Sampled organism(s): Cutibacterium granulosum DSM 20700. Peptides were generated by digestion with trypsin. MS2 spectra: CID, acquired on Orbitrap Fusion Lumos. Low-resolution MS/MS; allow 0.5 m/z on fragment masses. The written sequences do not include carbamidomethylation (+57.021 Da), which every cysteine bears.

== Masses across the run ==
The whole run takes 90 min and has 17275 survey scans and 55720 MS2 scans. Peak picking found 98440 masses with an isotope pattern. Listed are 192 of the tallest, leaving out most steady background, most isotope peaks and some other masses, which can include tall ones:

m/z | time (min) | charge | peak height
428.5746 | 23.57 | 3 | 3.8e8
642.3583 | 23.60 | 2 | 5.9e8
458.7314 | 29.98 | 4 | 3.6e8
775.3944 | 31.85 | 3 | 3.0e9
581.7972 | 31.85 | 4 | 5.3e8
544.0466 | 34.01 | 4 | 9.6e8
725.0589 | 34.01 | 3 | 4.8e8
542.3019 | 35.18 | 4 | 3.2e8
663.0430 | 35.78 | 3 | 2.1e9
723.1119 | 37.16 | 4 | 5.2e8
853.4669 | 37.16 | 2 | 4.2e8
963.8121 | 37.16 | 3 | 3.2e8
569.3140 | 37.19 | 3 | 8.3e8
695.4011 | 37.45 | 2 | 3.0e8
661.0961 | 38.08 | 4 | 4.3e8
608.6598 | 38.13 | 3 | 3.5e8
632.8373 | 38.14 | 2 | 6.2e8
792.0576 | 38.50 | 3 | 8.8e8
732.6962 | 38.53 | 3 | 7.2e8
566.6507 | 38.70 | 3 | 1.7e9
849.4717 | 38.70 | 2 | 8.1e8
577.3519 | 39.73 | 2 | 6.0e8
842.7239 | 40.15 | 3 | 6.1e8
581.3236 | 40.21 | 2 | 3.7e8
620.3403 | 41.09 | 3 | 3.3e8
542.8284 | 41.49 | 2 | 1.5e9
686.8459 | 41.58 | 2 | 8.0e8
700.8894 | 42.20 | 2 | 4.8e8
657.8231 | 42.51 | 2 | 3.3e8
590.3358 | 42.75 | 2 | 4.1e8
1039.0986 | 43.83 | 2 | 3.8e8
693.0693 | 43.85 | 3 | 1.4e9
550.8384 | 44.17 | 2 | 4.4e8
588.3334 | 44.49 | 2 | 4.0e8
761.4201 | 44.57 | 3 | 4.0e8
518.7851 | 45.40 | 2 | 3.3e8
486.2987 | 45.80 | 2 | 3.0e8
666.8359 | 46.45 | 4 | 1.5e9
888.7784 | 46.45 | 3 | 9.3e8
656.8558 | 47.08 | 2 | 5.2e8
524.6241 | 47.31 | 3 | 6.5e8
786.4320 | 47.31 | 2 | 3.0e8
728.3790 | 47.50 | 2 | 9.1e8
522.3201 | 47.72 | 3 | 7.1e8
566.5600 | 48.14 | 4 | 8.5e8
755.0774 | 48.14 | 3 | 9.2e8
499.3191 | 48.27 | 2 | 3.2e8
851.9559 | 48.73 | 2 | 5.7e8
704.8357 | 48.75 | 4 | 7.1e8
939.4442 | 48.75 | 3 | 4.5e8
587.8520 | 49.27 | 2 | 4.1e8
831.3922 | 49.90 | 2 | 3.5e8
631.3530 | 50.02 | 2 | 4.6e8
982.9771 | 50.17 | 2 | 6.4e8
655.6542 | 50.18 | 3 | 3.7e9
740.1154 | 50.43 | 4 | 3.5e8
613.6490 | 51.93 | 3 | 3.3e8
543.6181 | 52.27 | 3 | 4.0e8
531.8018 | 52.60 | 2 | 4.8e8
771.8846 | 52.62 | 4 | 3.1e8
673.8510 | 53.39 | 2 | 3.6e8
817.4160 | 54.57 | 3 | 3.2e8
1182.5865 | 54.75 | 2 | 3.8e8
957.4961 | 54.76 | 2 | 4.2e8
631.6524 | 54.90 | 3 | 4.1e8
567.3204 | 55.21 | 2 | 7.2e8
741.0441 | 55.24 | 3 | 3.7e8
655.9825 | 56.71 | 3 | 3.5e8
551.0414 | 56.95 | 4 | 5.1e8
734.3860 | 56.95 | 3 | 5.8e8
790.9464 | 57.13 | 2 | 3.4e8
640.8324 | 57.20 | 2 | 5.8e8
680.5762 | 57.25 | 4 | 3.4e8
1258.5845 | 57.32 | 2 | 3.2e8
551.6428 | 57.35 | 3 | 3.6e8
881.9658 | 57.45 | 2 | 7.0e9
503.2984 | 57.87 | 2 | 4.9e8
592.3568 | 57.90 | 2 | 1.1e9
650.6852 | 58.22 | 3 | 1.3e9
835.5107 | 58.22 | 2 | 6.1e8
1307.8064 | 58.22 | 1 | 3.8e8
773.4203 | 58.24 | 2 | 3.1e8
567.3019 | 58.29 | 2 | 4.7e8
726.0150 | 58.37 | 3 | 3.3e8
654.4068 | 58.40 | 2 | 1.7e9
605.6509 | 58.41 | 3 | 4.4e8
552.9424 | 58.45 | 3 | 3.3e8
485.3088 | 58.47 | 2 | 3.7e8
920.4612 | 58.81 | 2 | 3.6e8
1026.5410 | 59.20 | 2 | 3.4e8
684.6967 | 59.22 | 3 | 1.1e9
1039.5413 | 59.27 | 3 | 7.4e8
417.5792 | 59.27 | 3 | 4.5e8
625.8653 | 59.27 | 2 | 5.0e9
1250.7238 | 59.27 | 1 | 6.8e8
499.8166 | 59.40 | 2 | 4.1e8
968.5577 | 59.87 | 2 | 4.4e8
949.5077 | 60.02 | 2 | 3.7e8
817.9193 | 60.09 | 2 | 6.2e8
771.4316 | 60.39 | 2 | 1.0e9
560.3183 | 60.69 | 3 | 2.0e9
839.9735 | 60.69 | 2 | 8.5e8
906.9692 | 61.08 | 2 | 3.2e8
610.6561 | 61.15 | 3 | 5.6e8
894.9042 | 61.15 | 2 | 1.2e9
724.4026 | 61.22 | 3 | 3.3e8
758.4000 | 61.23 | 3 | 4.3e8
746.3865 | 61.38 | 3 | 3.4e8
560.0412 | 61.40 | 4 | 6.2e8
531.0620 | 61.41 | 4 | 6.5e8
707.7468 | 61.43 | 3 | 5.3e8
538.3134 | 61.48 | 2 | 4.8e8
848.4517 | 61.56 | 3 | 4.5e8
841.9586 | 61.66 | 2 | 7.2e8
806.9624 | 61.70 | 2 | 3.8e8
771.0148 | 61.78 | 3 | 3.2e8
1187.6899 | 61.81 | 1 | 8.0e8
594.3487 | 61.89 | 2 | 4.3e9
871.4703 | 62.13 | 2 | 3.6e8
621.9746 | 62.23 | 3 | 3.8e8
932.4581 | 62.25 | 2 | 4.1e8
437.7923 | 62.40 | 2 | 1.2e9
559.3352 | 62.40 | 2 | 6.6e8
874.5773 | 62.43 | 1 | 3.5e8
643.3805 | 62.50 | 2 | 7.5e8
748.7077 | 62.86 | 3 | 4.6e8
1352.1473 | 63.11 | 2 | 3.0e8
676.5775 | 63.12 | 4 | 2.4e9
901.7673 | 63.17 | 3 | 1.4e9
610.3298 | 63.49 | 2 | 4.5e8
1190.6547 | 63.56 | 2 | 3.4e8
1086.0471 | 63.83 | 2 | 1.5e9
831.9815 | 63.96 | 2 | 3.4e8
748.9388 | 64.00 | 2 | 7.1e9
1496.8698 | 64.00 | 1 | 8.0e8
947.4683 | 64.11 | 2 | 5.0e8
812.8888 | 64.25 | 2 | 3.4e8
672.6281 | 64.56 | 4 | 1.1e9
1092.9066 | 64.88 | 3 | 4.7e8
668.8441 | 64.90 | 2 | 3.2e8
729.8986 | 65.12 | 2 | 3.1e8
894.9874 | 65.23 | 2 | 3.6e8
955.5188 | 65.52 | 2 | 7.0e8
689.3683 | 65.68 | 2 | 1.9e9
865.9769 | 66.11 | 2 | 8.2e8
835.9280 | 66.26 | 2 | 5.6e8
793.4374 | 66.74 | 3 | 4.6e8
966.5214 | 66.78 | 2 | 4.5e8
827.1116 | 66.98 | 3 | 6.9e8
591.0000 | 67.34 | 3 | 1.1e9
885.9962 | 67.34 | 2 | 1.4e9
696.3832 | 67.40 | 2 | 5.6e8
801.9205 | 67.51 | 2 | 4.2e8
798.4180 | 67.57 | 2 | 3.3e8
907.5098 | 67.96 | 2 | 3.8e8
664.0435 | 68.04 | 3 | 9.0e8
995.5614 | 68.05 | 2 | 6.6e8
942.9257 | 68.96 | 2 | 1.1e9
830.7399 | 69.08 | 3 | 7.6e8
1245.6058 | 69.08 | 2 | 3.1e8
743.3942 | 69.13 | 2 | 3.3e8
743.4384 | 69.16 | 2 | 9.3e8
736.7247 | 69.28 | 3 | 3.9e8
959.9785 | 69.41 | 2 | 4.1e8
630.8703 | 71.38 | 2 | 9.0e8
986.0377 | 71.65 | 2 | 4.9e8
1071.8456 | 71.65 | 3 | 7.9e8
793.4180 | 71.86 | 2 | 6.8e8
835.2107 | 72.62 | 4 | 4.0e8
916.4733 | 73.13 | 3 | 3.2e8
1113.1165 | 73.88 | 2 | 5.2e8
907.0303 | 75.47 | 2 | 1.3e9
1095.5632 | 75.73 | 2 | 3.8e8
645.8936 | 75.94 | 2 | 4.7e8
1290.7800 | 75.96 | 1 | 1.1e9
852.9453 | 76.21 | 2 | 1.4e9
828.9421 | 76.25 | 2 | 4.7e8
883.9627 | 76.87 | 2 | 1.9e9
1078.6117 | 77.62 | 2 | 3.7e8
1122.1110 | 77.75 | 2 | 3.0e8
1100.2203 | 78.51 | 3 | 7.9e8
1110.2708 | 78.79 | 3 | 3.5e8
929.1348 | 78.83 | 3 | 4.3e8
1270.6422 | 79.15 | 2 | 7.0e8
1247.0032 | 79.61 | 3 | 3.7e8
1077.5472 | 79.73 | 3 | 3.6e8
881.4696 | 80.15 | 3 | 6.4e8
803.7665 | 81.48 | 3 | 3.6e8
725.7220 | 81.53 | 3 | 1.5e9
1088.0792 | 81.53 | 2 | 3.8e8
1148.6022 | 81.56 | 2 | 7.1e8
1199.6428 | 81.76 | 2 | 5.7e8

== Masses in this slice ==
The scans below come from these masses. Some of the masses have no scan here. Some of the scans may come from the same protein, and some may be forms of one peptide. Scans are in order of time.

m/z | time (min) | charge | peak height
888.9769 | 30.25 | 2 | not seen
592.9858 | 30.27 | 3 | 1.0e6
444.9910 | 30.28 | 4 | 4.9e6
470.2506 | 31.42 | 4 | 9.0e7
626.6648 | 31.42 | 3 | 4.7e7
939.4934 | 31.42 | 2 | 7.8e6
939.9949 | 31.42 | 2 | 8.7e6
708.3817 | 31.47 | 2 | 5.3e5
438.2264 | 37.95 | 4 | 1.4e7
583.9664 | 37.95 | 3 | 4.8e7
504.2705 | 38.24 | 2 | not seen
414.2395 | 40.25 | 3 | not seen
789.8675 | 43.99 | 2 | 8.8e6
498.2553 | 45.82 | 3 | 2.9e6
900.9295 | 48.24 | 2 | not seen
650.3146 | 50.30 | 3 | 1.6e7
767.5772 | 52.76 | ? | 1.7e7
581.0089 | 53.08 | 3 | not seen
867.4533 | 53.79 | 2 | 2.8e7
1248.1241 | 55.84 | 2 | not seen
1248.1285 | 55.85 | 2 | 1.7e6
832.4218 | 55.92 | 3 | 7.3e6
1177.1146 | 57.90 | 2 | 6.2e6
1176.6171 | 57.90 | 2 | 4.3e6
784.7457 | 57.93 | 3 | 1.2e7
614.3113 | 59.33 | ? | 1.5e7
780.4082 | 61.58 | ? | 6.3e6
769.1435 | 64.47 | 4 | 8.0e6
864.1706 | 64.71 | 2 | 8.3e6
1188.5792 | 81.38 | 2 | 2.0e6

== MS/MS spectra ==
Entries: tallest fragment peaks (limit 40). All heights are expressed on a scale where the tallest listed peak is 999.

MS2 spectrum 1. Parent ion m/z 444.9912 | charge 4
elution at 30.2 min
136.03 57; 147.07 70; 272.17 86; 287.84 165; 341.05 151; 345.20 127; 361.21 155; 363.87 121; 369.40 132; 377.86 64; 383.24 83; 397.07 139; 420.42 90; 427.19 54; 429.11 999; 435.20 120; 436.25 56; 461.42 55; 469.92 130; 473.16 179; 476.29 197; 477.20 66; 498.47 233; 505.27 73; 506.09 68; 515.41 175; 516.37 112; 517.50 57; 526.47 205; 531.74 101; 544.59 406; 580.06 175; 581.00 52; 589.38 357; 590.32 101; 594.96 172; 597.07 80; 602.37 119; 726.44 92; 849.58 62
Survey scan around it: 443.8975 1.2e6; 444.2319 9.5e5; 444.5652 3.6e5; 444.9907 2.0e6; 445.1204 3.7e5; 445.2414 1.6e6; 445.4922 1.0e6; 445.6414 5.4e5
Interpretation: RKGYNYGVIHLDVDK
Confidence: almost certain
Close rivals: nothing close
Source protein: 30S ribosomal protein S30 (H641_02287, U1FF52)
Identified fragments:
544.59  b14^3
589.38  y5
498.47  y9^2 or y13^3
526.47  b9^2
476.29  y4
473.16  b12^3
580.06  y10^2
594.96  b10^2
361.21  y3
397.07  b10^3
469.92  y8^2 or b8^2
363.87  y6^2
602.37  b5-NH3
590.32  y5 13C
726.44  y6
420.42  b7^2 or y7^2
505.27  b4
147.07  y1
477.20  y4 13C
136.03  Y immonium

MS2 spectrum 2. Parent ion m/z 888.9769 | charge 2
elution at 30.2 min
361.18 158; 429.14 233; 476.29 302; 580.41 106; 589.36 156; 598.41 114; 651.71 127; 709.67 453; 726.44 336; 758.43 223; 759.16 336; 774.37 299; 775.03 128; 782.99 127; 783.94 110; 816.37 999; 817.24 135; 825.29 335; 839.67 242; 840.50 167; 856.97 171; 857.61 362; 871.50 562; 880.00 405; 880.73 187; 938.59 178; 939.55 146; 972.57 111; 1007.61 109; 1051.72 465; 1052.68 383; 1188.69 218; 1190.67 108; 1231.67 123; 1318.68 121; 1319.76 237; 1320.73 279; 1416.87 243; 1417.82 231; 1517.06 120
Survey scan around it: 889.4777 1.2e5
Same neutral mass as scan 1, at another charge and at about the same time. Recurring here: scan 1's y3, y4, y5 and y6.
Interpretation: RKGYNYGVIHLDVDK
Confidence: almost certain
Close rivals: nothing close
Source protein: 30S ribosomal protein S30 (H641_02287, U1FF52)
Identified fragments:
1051.72  b9
880.00  p-H2O^2
1052.68  b9 13C
726.44  y6
476.29  y4
1416.87  b12
839.67  y7 or b7
1188.69  b10
938.59  y8 or b8
361.18  y3
589.36  y5
651.71  b11^2

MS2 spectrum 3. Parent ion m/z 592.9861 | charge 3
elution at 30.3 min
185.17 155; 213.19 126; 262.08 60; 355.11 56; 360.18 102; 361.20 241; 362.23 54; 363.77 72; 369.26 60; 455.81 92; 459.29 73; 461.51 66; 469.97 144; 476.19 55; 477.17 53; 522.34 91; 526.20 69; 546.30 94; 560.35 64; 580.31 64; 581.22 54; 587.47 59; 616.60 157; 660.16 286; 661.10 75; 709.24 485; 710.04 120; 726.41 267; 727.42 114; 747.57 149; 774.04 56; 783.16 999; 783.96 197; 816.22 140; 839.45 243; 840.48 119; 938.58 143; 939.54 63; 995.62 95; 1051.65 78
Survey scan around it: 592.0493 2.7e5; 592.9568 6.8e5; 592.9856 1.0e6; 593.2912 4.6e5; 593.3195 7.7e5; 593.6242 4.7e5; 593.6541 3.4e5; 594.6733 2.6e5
Same neutral mass as scan 1, in a different charge state and at about the same time. The peaks in common include scan 1's b9^2, y3, y4, y6, y6^2 and y10^2.
Interpretation: RKGYNYGVIHLDVDK
Confidence: almost certain
Close rivals: nothing close
Source protein: 30S ribosomal protein S30 (H641_02287, U1FF52)
Identified fragments:
709.24  b12^2
726.41  y6
839.45  y7 or b7
361.20  y3
469.97  y8^2 or b8^2
938.58  y8 or b8
816.22  b14^2
727.42  y6 13C
995.62  y9
1051.65  b9
459.29  y4-NH3
363.77  y6^2
526.20  b9^2
580.31  y10^2
262.08  y2
476.19  y4
362.23  y3 13C

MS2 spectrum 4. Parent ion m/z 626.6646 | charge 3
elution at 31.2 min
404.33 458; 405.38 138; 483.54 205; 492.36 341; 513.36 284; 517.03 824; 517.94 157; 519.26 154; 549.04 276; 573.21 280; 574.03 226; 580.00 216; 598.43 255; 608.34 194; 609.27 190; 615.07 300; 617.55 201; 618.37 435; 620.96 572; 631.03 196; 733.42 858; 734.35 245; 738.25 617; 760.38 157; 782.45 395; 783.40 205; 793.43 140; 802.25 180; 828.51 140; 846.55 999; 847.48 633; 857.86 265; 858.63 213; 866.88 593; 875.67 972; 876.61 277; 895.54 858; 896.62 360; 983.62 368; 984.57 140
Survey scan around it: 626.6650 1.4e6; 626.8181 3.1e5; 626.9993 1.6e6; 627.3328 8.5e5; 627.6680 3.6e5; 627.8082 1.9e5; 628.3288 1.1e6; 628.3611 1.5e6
Interpretation: KGYNYGVIHLDVDKEK
Confidence: almost certain
Close rivals: nothing close
Source protein: 30S ribosomal protein S30 (H641_02287, U1FF52)
Identified fragments:
846.55  y7
875.67  y15^2
895.54  b8
733.42  y6
517.03  b9^2
847.48  y7 13C
738.25  b13^2
620.96  p-H2O^3
404.33  y3
618.37  y5
782.45  b7
983.62  y8
896.62  b8 13C
492.36  y8^2
549.04  y9^2
598.43  y10^2
734.35  y6 13C
783.40  b7 13C
631.03  b11^2
608.34  b5-H2O
802.25  b14^2
519.26  y4
828.51  y7-H2O
984.57  y8 13C
405.38  y3 13C

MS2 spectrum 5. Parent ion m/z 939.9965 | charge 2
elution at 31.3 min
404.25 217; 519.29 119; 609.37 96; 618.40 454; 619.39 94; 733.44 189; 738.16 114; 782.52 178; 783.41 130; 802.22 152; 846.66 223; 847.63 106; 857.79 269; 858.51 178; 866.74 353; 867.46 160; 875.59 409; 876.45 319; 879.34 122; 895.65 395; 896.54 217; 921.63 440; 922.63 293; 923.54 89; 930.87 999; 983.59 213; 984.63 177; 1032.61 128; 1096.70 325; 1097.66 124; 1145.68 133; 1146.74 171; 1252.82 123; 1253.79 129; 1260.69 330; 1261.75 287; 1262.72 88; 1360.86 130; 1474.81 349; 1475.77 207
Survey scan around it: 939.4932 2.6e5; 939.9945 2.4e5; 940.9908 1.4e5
Interpretation: KGYNYGVIHLDVDKEK at M+1
Confidence: almost certain
Close rivals: nothing close
Source protein: 30S ribosomal protein S30 (H641_02287, U1FF52)
Identified fragments:
930.87  p-H2O^2
618.40  y5
875.59  y15^2
895.65  b8
866.74  b15^2 or y15-H2O^2
1474.81  b13
1260.69  b11
1096.70  y9
1261.75  b11 13C
846.66  y7
896.54  b8 13C
404.25  y3
983.59  y8
1475.77  b13 13C
733.44  y6
782.52  b7
802.22  b14^2
1145.68  b10
1032.61  b9
1097.66  y9 13C
1252.82  y11
519.29  y4
738.16  b13^2
847.63  y7 13C
609.37  b5-NH3
619.39  y5 13C

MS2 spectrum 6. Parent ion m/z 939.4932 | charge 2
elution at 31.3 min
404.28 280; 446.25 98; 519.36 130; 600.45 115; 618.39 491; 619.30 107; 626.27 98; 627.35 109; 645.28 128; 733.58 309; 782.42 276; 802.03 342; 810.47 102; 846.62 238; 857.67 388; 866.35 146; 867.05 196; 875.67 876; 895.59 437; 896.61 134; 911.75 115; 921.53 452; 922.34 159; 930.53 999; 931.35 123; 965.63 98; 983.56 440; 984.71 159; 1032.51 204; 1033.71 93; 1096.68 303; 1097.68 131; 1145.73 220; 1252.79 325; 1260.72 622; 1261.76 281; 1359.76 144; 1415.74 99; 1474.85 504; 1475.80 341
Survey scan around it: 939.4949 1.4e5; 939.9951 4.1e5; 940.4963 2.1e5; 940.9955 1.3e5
Same neutral mass as scan 4, at another charge and at about the same time. Shared peaks include scan 4's b14^2, y3, y4, y5, y6, y7, y8 and y15^2.
Interpretation: KGYNYGVIHLDVDKEK
Confidence: almost certain
Close rivals: nothing close
Source protein: 30S ribosomal protein S30 (H641_02287, U1FF52)
Identified fragments:
930.53  p-H2O^2
875.67  y15^2
1260.72  b11
1474.85  b13
618.39  y5
983.56  y8
895.59  b8
802.03  b14^2
1475.80  b13 13C
1252.79  y11
733.58  y6
1096.68  y9
1261.76  b11 13C
404.28  y3
782.42  b7
846.62  y7
1145.73  b10
1032.51  b9
984.71  y8 13C
1359.76  b12
896.61  b8 13C
1097.68  y9 13C
519.36  y4
600.45  y5-H2O
619.30  y5 13C
1415.74  y12
626.27  b5
965.63  y8-H2O
446.25  b4-NH3

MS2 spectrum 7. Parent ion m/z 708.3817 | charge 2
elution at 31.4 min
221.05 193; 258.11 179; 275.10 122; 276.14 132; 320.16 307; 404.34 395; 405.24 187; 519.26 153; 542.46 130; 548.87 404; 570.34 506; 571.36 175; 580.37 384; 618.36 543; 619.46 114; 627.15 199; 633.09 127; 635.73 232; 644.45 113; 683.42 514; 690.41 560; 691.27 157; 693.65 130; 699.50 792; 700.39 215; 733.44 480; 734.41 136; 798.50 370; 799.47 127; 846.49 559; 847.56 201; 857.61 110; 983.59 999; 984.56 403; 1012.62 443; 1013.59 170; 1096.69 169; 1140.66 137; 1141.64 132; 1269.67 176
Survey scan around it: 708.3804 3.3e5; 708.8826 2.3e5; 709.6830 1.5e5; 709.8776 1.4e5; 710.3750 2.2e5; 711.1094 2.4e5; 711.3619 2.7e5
Compared with scan 6, the neutral mass is about 462.22 Da lighter. Recurring here: that scan's y3, y4, y5, y6, y7, y8 and y9. Shifted by that mass: scan 6's b7 to 320.16 (b3 here), b9 to 570.34 (b5 here), b10 to 683.42 (b6 here), b11 to 798.50 (b7 here), b13 to 1012.62 (b9 here).
Interpretation: YGVIHLDVDKEK
Confidence: almost certain
Close rivals: nothing close
Source protein: 30S ribosomal protein S30 (H641_02287, U1FF52)
Identified fragments:
983.59  y8
699.50  p-H2O^2
846.49  y7
618.36  y5
683.42  b6
570.34  b5
733.44  y6
1012.62  b9
548.87  y9^2
984.56  y8 13C
404.34  y3
798.50  b7
320.16  b3
847.56  y7 13C
627.15  y11^2
221.05  b2
258.11  y2-H2O
1269.67  b11
571.36  b5 13C
1013.59  b9 13C
1096.69  y9
519.26  y4
1140.66  b10
734.41  y6 13C
276.14  y2
799.47  b7 13C
619.46  y5 13C

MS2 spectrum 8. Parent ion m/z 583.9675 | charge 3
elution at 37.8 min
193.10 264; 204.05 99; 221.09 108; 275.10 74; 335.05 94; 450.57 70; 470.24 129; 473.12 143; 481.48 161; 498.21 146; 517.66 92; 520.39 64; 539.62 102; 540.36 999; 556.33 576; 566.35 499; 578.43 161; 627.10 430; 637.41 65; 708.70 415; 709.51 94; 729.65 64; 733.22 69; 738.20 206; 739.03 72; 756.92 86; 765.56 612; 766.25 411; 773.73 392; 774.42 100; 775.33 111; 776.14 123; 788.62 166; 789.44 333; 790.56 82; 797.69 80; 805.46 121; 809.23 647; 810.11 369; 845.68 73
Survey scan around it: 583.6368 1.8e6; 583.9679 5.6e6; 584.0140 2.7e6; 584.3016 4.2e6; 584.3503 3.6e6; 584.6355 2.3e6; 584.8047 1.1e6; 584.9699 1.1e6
Relative to scan 6, this peptide measures about 128.09 Da lighter. Shared peaks include that scan's y6. Moved by the same mass, divided by the ion's charge: scan 6's b5 to 498.21 (b4 here), b14^2 to 738.20 (b13^2 here).
Interpretation: GYNYGVIHLDVDKEK
Confidence: highly likely
Close rivals: nothing close
Source protein: 30S ribosomal protein S30 (H641_02287, U1FF52)
Identified fragments:
765.56  y13^2
627.10  y11^2
708.70  y12^2
193.10  a2
738.20  b13^2
498.21  b4
470.24  a4
221.09  b2
335.05  b3
733.22  y6
637.41  b6-NH3

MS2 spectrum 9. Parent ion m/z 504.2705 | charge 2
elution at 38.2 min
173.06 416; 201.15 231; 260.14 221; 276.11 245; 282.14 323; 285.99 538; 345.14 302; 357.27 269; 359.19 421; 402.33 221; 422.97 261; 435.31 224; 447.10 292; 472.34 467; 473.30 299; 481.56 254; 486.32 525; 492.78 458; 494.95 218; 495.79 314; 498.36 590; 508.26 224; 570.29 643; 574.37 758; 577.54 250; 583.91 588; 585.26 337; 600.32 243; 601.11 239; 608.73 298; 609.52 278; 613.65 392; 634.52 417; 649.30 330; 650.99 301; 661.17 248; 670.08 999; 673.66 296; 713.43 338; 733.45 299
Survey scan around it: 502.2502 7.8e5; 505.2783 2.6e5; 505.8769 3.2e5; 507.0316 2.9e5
Interpretation: YMQILSPR
Confidence: highly likely
Close rivals: nothing close
Source protein: Formyltetrahydrofolate deformylase (purU, U1F8P5)
Identified fragments:
472.34  y4
359.19  y3
713.43  y6
585.26  y5
649.30  b5
357.27  y6^2
422.97  y7^2 or b3
508.26  a4

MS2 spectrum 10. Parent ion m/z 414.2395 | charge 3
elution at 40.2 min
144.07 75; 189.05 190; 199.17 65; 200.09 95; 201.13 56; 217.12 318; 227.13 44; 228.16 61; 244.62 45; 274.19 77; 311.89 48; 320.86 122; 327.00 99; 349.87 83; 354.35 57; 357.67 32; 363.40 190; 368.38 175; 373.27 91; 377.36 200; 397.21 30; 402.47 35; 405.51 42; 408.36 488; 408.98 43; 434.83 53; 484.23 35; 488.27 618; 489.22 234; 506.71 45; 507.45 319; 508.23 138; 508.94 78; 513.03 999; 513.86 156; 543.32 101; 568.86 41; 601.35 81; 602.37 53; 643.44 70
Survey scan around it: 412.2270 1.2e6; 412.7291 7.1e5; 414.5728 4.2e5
Interpretation: DTGRLPIDVVR
Confidence: almost certain
Close rivals: nothing close
Source protein: Formyltetrahydrofolate deformylase (purU, U1F8P5)
Identified fragments:
513.03  y9^2
488.27  y4
408.36  p-H2O^3
217.12  b2
489.22  y4 13C
377.36  b7^2
189.05  a2
368.38  b7-H2O^2
320.86  b6^2
543.32  b5
200.09  b2-NH3
373.27  y3
349.87  y6^2
601.35  y5
199.17  b2-H2O
434.83  b8^2
244.62  y4^2

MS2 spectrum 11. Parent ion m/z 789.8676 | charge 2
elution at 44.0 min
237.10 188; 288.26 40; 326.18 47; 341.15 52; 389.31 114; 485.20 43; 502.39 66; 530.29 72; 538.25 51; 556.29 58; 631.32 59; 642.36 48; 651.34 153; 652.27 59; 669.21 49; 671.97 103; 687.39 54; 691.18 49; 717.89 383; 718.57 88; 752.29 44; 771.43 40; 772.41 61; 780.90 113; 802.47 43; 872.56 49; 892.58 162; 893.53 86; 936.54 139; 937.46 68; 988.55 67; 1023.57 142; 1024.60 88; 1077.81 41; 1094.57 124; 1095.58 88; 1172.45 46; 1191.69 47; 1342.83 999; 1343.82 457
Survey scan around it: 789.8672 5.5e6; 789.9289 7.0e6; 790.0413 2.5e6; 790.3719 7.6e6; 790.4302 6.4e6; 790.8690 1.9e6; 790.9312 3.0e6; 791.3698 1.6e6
Interpretation: GSPDQAMTCEITLR
Confidence: almost certain
Close rivals: nothing close
Source protein: 30S ribosomal protein S30 (H641_02287, U1FF52)
Identified fragments:
717.89  y12^2
892.58  y7
1023.57  y8
1094.57  y9
389.31  y3
780.90  p-H2O^2
1024.60  y8 13C
1095.58  y9 13C
893.53  y7 13C
502.39  y4
631.32  y5
556.29  b6
687.39  b7
538.25  b6-H2O
1172.45  b11-H2O
485.20  b5
771.43  b8-NH3
288.26  y2

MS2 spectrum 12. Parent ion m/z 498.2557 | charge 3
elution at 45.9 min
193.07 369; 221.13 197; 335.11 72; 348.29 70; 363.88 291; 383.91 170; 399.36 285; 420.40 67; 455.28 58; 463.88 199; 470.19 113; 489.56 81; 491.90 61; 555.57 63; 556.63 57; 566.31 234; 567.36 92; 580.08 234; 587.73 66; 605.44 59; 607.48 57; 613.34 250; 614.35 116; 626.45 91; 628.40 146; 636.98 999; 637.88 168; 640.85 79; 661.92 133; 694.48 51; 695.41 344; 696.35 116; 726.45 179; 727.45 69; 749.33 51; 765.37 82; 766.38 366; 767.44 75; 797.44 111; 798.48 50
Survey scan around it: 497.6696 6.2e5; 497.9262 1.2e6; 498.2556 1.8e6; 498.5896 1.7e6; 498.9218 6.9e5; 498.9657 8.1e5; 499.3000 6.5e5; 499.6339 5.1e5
Relative to scan 8, the neutral mass is about 257.14 Da lighter. Recurring here: scan 8's b2 and b3. Shifted by that mass, divided by the ion's charge: that scan's y12^2 to 580.08 (y10^2 here), y13^2 to 636.98 (y11^2 here).
Interpretation: GYNYGVIHLDVDK
Confidence: almost certain
Close rivals: nothing close
Source protein: 30S ribosomal protein S30 (H641_02287, U1FF52)
Identified fragments:
636.98  y11^2
193.07  a2
363.88  y6^2
580.08  y10^2
221.13  b2
726.45  y6
470.19  y8^2 or a4
335.11  b3
727.45  y6 13C
420.40  y7^2
607.48  b11-H2O^2
749.33  b7-H2O

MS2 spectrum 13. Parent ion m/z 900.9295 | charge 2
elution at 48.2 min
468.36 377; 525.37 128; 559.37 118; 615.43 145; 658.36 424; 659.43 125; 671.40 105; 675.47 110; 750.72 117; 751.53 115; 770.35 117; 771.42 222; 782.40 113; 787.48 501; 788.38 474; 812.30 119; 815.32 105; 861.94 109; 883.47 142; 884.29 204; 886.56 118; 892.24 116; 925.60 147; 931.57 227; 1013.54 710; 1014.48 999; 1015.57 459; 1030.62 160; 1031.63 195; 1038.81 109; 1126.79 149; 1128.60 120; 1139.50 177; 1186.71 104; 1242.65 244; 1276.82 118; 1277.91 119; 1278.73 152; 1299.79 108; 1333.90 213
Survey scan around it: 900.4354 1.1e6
Interpretation: VSQ(deam)MLDIPEEPAGEER
Confidence: about even
Close rivals: nothing close
Source protein: 30S ribosomal protein S30 (H641_02287, U1FF52), if the peptide is right
Identified fragments:
1014.48  b9
1013.54  y9
787.48  y7
1015.57  b9 13C
658.36  y6
771.42  b7-NH3
1126.79  y10
659.43  y6 13C
770.35  b7-H2O or y7-NH3
892.24  p-H2O^2
675.47  b6

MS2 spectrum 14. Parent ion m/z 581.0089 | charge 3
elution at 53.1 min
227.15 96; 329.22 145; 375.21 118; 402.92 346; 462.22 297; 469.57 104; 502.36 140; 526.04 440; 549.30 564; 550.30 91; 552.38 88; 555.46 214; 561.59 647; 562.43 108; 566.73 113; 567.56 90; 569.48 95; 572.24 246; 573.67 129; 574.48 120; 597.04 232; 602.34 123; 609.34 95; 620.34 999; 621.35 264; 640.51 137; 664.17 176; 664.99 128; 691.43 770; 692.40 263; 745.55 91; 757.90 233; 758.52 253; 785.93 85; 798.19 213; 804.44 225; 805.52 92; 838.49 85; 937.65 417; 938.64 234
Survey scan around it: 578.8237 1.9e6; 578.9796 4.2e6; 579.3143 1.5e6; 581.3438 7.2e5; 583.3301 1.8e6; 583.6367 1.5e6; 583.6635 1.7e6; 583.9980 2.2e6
Interpretation: LISLKPDAVLAASSEVK
Confidence: almost certain
Close rivals: nothing close
Source protein: Periplasmic binding protein (H641_03450, U1FDL9)
Identified fragments:
620.34  y6
691.43  y7
561.59  b11^2
549.30  y5
526.04  b10^2
937.65  b9
402.92  y8^2
462.22  y4
621.35  y6 13C
692.40  y7 13C
938.64  b9 13C
757.90  y15^2
597.04  b12^2
804.44  y8
555.46  b5
798.19  b16^2
640.51  b13^2
602.34  y6-H2O
375.21  y3
469.57  b9^2
227.15  b2
805.52  y8 13C
550.30  y5 13C
552.38  b11-H2O^2
838.49  b8

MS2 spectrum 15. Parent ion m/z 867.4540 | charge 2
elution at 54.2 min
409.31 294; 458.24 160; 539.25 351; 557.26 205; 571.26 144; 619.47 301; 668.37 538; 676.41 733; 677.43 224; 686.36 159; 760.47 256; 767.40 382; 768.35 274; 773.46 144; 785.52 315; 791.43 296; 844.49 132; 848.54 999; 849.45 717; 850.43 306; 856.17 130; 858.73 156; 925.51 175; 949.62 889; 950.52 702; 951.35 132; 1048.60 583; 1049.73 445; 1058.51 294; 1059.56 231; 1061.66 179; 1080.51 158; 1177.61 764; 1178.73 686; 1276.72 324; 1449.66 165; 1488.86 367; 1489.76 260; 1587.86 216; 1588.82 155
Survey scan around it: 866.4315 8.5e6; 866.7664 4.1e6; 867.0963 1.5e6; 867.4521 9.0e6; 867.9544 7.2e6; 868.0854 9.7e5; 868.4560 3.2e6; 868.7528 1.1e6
Interpretation: TIAGDVEVTGDGPLYVK
Confidence: almost certain
Close rivals: nothing close
Source protein: 30S ribosomal protein S30 (H641_02287, U1FF52)
Identified fragments:
848.54  y8
949.62  y9
1177.61  y11
676.41  y6
1178.73  y11 13C
1048.60  y10
668.37  b7-H2O
1049.73  y10 13C
767.40  b8-H2O
1488.86  b15
539.25  b6-H2O
1276.72  y12
785.52  b8
619.47  y5
791.43  y7
409.31  y3
1058.51  b11
1489.76  b15 13C
760.47  y15^2
1059.56  b11 13C
677.43  y6 13C
1587.86  b16
557.26  b6
925.51  b10-H2O
458.24  b5
686.36  b7
858.73  p-H2O^2
1588.82  b16 13C
773.46  y7-H2O

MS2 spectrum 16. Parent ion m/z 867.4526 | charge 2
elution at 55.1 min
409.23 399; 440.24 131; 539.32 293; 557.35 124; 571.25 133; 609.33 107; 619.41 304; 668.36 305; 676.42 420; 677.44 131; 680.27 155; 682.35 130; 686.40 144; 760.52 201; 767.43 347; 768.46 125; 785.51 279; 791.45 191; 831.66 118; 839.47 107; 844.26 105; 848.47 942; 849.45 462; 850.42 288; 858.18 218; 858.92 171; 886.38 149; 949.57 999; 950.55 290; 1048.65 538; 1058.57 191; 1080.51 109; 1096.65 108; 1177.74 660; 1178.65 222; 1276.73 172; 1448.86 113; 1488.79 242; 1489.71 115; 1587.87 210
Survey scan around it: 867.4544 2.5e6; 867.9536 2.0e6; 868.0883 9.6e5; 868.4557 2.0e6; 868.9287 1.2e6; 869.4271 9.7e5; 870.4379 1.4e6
The same precursor as scan 15. Recurring here: scan 15's y6, y7, y8, y9, y10, y11, y12 and y15^2.
Interpretation: TIAGDVEVTGDGPLYVK
Confidence: almost certain
Close rivals: nothing close
Source protein: 30S ribosomal protein S30 (H641_02287, U1FF52)
Identified fragments:
949.57  y9
848.47  y8
1177.74  y11
1048.65  y10
849.45  y8 13C
676.42  y6
409.23  y3
767.43  b8-H2O
668.36  b7-H2O
619.41  y5
539.32  b6-H2O
950.55  y9 13C
785.51  b8
1488.79  b15
1178.65  y11 13C
1587.87  b16
760.52  y15^2
791.45  y7
1058.57  b11
1276.73  y12
886.38  b9
686.40  b7
440.24  b5-H2O
677.44  y6 13C
768.46  b8-H2O 13C
557.35  b6
1489.71  b15 13C
1448.86  y14

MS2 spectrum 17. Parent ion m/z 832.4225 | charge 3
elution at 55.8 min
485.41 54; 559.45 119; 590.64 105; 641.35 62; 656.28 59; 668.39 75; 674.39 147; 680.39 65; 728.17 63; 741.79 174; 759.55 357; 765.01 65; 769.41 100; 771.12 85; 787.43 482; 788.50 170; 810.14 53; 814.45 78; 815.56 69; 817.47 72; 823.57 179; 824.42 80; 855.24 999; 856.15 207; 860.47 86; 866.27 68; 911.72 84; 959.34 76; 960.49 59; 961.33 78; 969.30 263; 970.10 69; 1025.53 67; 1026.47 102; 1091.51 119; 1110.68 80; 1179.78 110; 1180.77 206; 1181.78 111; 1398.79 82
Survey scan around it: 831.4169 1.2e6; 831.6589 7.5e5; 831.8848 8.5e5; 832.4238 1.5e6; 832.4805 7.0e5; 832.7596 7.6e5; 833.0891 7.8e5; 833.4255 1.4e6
Interpretation: VSQMLDIPEEPAGEERDIIPTR
Confidence: highly likely
Close rivals: nothing close
Source protein: 30S ribosomal protein S30 (H641_02287, U1FF52)
Identified fragments:
855.24  y15^2
787.43  b7
759.55  a7
969.30  y17^2
741.79  y13^2
788.50  b7 13C
674.39  b6
1091.51  y19^2
559.45  b5
769.41  b7-H2O
911.72  y16^2
1110.68  b20^2 or y9-H2O
668.39  y12-H2O^2
1025.53  y18^2

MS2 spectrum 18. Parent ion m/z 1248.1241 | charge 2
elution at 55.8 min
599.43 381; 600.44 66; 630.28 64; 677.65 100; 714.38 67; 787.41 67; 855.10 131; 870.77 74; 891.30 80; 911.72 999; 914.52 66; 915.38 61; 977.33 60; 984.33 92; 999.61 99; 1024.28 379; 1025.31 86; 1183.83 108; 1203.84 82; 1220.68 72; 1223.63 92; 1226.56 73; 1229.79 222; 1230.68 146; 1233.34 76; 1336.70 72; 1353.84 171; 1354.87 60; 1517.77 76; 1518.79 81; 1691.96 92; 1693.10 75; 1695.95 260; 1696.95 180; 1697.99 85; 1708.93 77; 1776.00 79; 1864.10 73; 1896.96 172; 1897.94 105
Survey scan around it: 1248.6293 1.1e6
The same neutral mass as scan 17, in a different charge state and at about the same time. The peaks in common include scan 17's b7, y15^2 and y16^2.
Interpretation: VSQMLDIPEEPAGEERDIIPTR
Confidence: highly likely
Close rivals: nothing close
Source protein: 30S ribosomal protein S30 (H641_02287, U1FF52)
Identified fragments:
911.72  y16^2
599.43  y5
1896.96  b17
1353.84  y12
855.10  y15^2
1897.94  b17 13C
677.65  y12^2
999.61  y8
1691.96  y15-NH3
1708.93  y15
1693.10  y15-NH3 13C
870.77  y7
1336.70  y12-NH3
714.38  y6
787.41  b7
600.44  y5 13C
1354.87  y12 13C

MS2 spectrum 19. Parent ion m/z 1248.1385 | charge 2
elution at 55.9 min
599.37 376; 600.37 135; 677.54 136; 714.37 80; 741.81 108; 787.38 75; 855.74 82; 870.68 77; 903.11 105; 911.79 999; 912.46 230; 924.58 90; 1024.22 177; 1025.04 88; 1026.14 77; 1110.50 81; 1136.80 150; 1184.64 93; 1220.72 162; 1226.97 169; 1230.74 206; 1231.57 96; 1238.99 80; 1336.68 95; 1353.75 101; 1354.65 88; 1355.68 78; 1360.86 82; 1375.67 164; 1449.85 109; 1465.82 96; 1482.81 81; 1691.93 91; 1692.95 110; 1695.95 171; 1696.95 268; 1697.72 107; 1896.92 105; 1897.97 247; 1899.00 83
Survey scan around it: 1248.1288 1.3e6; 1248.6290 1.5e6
The same neutral mass as scan 17, at another charge and at about the same time. Shared peaks include scan 17's b7, y13^2 and y16^2.
Interpretation: VSQMLDIPEEPAGEERDIIPTR
Confidence: highly likely
Close rivals: nothing close
Source protein: 30S ribosomal protein S30 (H641_02287, U1FF52)
Identified fragments:
911.79  y16^2
599.37  y5
677.54  y12^2
600.37  y5 13C
1692.95  y15-NH3 13C
741.81  y13^2
1896.92  b17
1353.75  y12
1465.82  y13-NH3
1336.68  y12-NH3
1691.93  y15-NH3
1354.65  y12 13C
1482.81  y13
1110.50  y9-H2O or b20^2
1238.99  p-H2O^2
714.37  y6
870.68  y7
787.38  b7

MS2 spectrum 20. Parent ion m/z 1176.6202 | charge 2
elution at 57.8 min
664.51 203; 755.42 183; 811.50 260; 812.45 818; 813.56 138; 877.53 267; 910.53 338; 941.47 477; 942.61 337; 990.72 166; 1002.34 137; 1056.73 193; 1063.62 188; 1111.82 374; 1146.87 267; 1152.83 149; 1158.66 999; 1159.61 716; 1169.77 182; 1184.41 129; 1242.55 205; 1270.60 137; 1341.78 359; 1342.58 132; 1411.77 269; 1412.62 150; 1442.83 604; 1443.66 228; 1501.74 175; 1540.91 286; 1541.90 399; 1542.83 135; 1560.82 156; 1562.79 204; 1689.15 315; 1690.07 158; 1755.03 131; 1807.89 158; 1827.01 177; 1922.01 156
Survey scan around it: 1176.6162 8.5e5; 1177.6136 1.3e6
Interpretation: LIGATAHFVTGDLDEGPIIEQR
Confidence: almost certain
Close rivals: nothing close
Source protein: Formyltetrahydrofolate deformylase (purU, U1F8P5)
Identified fragments:
812.45  y7
1442.83  y13
941.47  y8
1541.90  y14
1341.78  y12
910.53  b9
942.61  y8 13C
1689.15  y15
1540.91  b15
1411.77  b14
811.50  b8
1443.66  y13 13C
664.51  b7
1056.73  y9
1063.62  y20^2
755.42  y6
1169.77  y10
990.72  y18-H2O^2
1690.07  y15 13C
1807.89  b18
1412.62  b14 13C
1152.83  y10-NH3
813.56  y7 13C
1542.83  y14 13C

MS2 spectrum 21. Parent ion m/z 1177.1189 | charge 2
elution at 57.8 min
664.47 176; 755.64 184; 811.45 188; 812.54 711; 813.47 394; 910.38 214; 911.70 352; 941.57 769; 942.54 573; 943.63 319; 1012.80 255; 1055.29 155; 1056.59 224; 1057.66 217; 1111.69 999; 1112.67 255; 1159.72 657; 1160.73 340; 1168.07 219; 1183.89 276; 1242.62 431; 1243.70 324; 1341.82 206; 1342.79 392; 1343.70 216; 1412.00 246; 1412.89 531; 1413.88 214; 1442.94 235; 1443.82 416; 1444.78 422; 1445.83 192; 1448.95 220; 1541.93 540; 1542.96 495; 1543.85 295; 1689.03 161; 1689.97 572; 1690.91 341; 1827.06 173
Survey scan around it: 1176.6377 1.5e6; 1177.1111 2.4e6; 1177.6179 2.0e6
Interpretation: LIGATAHFVTGDLDEGPIIEQR at M+1
Confidence: highly likely
Close rivals: nothing close
Source protein: Formyltetrahydrofolate deformylase (purU, U1F8P5)
Identified fragments:
941.57  y8
812.54  y7
942.54  y8 13C
1541.93  y14
1542.96  y14 13C
813.47  y7 13C
1183.89  b12
1412.00  b14
1442.94  y13
1056.59  y9
1168.07  p-H2O^2
1341.82  y12
811.45  b8
755.64  y6
664.47  b7
1689.03  y15

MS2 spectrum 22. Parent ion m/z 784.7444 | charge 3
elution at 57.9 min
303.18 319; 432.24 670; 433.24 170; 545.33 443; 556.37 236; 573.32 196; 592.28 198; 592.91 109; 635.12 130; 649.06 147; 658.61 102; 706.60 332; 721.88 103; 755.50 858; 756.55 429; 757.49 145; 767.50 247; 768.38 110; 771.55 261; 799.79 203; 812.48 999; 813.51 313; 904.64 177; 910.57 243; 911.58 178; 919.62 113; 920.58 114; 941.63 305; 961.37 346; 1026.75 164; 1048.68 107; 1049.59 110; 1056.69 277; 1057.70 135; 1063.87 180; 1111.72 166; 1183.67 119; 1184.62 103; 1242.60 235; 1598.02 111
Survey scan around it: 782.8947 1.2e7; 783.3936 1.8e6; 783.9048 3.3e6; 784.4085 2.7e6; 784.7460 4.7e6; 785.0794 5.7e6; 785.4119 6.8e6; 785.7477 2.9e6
The same neutral mass as scan 20, in a different charge state and at about the same time. The peaks in common include scan 20's b9, y6, y7, y8, y9 and y20^2.
Interpretation: LIGATAHFVTGDLDEGPIIEQR
Confidence: almost certain
Close rivals: nothing close
Source protein: Formyltetrahydrofolate deformylase (purU, U1F8P5)
Identified fragments:
812.48  y7
755.50  y6
432.24  y3
545.33  y4
756.55  y6 13C
961.37  b19^2
706.60  b14^2
303.18  y2
813.51  y7 13C
941.63  y8
1056.69  y9
771.55  y14^2
910.57  b9
799.79  b16^2
592.28  b12^2
1063.87  y20^2
911.58  b9 13C
904.64  b18^2 or y16-H2O^2
433.24  y3 13C
649.06  b13^2
1057.70  y9 13C
1183.67  b12
1184.62  b12 13C
721.88  y13^2
658.61  y5

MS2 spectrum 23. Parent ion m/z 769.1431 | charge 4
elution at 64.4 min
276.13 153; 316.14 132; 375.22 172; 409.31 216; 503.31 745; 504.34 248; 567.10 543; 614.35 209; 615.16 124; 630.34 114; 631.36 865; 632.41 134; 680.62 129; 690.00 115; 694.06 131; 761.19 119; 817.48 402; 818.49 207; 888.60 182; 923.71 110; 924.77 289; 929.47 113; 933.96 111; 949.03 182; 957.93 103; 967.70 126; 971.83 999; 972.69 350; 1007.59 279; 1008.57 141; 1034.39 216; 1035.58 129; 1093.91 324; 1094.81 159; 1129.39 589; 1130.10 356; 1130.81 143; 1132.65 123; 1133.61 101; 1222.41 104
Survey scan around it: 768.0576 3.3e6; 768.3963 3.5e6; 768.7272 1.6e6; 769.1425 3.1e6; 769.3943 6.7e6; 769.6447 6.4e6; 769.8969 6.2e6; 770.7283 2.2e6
Interpretation: VMANHPDLEPIAQFHQIPFAWQQVTR
Confidence: highly likely
Close rivals: nothing close
Source protein: Formyltetrahydrofolate deformylase (purU, U1F8P5)
Identified fragments:
971.83  b17^2
631.36  y5
503.31  y4
1129.39  b20^2
567.10  y9^2
817.48  y6
1093.91  b19^2
924.77  y23^3
1007.59  b9
409.31  y6^2
1034.39  y17^2
614.35  y5-NH3
818.49  y6 13C
888.60  y7
375.22  y3
276.13  y2
1008.57  b9 13C
632.41  y5 13C
316.14  y5^2
680.62  b18^3
1035.58  y8
1132.65  y9
690.00  y17^3
929.47  y15^2
1222.41  b21^2
1133.61  y9 13C

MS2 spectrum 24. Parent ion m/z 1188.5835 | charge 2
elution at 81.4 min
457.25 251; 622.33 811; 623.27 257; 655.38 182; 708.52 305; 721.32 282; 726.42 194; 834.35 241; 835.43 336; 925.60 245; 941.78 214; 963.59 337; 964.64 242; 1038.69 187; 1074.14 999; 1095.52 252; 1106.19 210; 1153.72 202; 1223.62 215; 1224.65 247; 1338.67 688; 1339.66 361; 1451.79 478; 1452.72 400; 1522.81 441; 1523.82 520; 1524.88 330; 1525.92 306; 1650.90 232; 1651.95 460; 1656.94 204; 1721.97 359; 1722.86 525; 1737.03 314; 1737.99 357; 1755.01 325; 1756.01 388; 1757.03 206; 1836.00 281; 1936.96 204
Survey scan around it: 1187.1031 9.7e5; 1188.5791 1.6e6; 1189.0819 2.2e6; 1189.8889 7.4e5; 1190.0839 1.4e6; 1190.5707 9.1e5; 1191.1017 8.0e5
Interpretation: TEPLTLAQALDEMELVGHDFF
Confidence: almost certain
Close rivals: nothing close
Source protein: 30S ribosomal protein S30 (H641_02287, U1FF52)
Identified fragments:
622.33  y5
1338.67  y11
1523.82  y13 13C
1451.79  y12
1522.81  y13
1452.72  y12 13C
1756.01  b16 13C
1339.66  y11 13C
1721.97  y15
1737.99  b16-H2O 13C
963.59  y8
1755.01  b16
1737.03  b16-H2O
708.52  b7-H2O
721.32  y6
623.27  y5 13C
925.60  b9
964.64  y8 13C
834.35  y7
1650.90  y14
1223.62  y10
1106.19  b20^2
1153.72  b11
726.42  b7 or y12^2
1038.69  b10
655.38  b6

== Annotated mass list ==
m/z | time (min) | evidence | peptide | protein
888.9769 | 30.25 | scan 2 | RKGYNYGVIHLDVDK | 30S ribosomal protein S30 (U1FF52)
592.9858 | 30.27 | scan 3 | RKGYNYGVIHLDVDK | 30S ribosomal protein S30 (U1FF52)
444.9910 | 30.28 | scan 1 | RKGYNYGVIHLDVDK | 30S ribosomal protein S30 (U1FF52)
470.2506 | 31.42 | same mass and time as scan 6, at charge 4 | KGYNYGVIHLDVDKEK | 30S ribosomal protein S30 (U1FF52)
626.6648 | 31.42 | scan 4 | KGYNYGVIHLDVDKEK | 30S ribosomal protein S30 (U1FF52)
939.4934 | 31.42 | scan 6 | KGYNYGVIHLDVDKEK | 30S ribosomal protein S30 (U1FF52)
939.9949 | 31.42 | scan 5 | KGYNYGVIHLDVDKEK at M+1 | 30S ribosomal protein S30 (U1FF52)
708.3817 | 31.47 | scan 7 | YGVIHLDVDKEK | 30S ribosomal protein S30 (U1FF52)
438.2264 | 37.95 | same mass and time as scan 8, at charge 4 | GYNYGVIHLDVDKEK | 30S ribosomal protein S30 (U1FF52)
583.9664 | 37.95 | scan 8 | GYNYGVIHLDVDKEK | 30S ribosomal protein S30 (U1FF52)
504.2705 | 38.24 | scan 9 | YMQILSPR | purU
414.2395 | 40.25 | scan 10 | DTGRLPIDVVR | purU
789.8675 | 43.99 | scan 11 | GSPDQAMTCEITLR | 30S ribosomal protein S30 (U1FF52)
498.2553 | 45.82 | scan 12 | GYNYGVIHLDVDK | 30S ribosomal protein S30 (U1FF52)
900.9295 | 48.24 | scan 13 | VSQ(deam)MLDIPEEPAGEER (uncertain) | 30S ribosomal protein S30 (U1FF52), if the peptide is right
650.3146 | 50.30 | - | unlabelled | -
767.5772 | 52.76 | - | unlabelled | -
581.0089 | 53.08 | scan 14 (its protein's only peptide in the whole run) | LISLKPDAVLAASSEVK | Periplasmic binding protein (U1FDL9) (rests on one peptide)
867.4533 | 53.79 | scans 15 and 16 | TIAGDVEVTGDGPLYVK | 30S ribosomal protein S30 (U1FF52)
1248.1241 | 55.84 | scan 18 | VSQMLDIPEEPAGEERDIIPTR | 30S ribosomal protein S30 (U1FF52)
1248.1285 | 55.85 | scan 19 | VSQMLDIPEEPAGEERDIIPTR | 30S ribosomal protein S30 (U1FF52)
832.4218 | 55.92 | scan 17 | VSQMLDIPEEPAGEERDIIPTR | 30S ribosomal protein S30 (U1FF52)
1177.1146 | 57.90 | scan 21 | LIGATAHFVTGDLDEGPIIEQR at M+1 | purU
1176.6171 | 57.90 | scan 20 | LIGATAHFVTGDLDEGPIIEQR | purU
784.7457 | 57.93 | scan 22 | LIGATAHFVTGDLDEGPIIEQR | purU
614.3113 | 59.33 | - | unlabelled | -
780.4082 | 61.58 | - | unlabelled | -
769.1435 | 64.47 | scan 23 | VMANHPDLEPIAQFHQIPFAWQQVTR | purU
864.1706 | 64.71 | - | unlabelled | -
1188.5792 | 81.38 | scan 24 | TEPLTLAQALDEMELVGHDFF | 30S ribosomal protein S30 (U1FF52)

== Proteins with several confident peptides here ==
- Scans 1, 2, 3, 4, 5, 6, 7, 8, 11, 12, 15, 16, 17, 18, 19 and 24: 9 peptides of 30S ribosomal protein S30 (H641_02287, U1FF52). These scans cover residues 48-61, 106-144, 150-170 and 187-203 of its 203 residues. Scan 13 may belong here too.
- Scans 9, 10, 20, 21, 22 and 23: 4 peptides of Formyltetrahydrofolate deformylase (purU, U1F8P5). These scans cover residues 128-164, 191-198 and 234-255 of its 303 residues.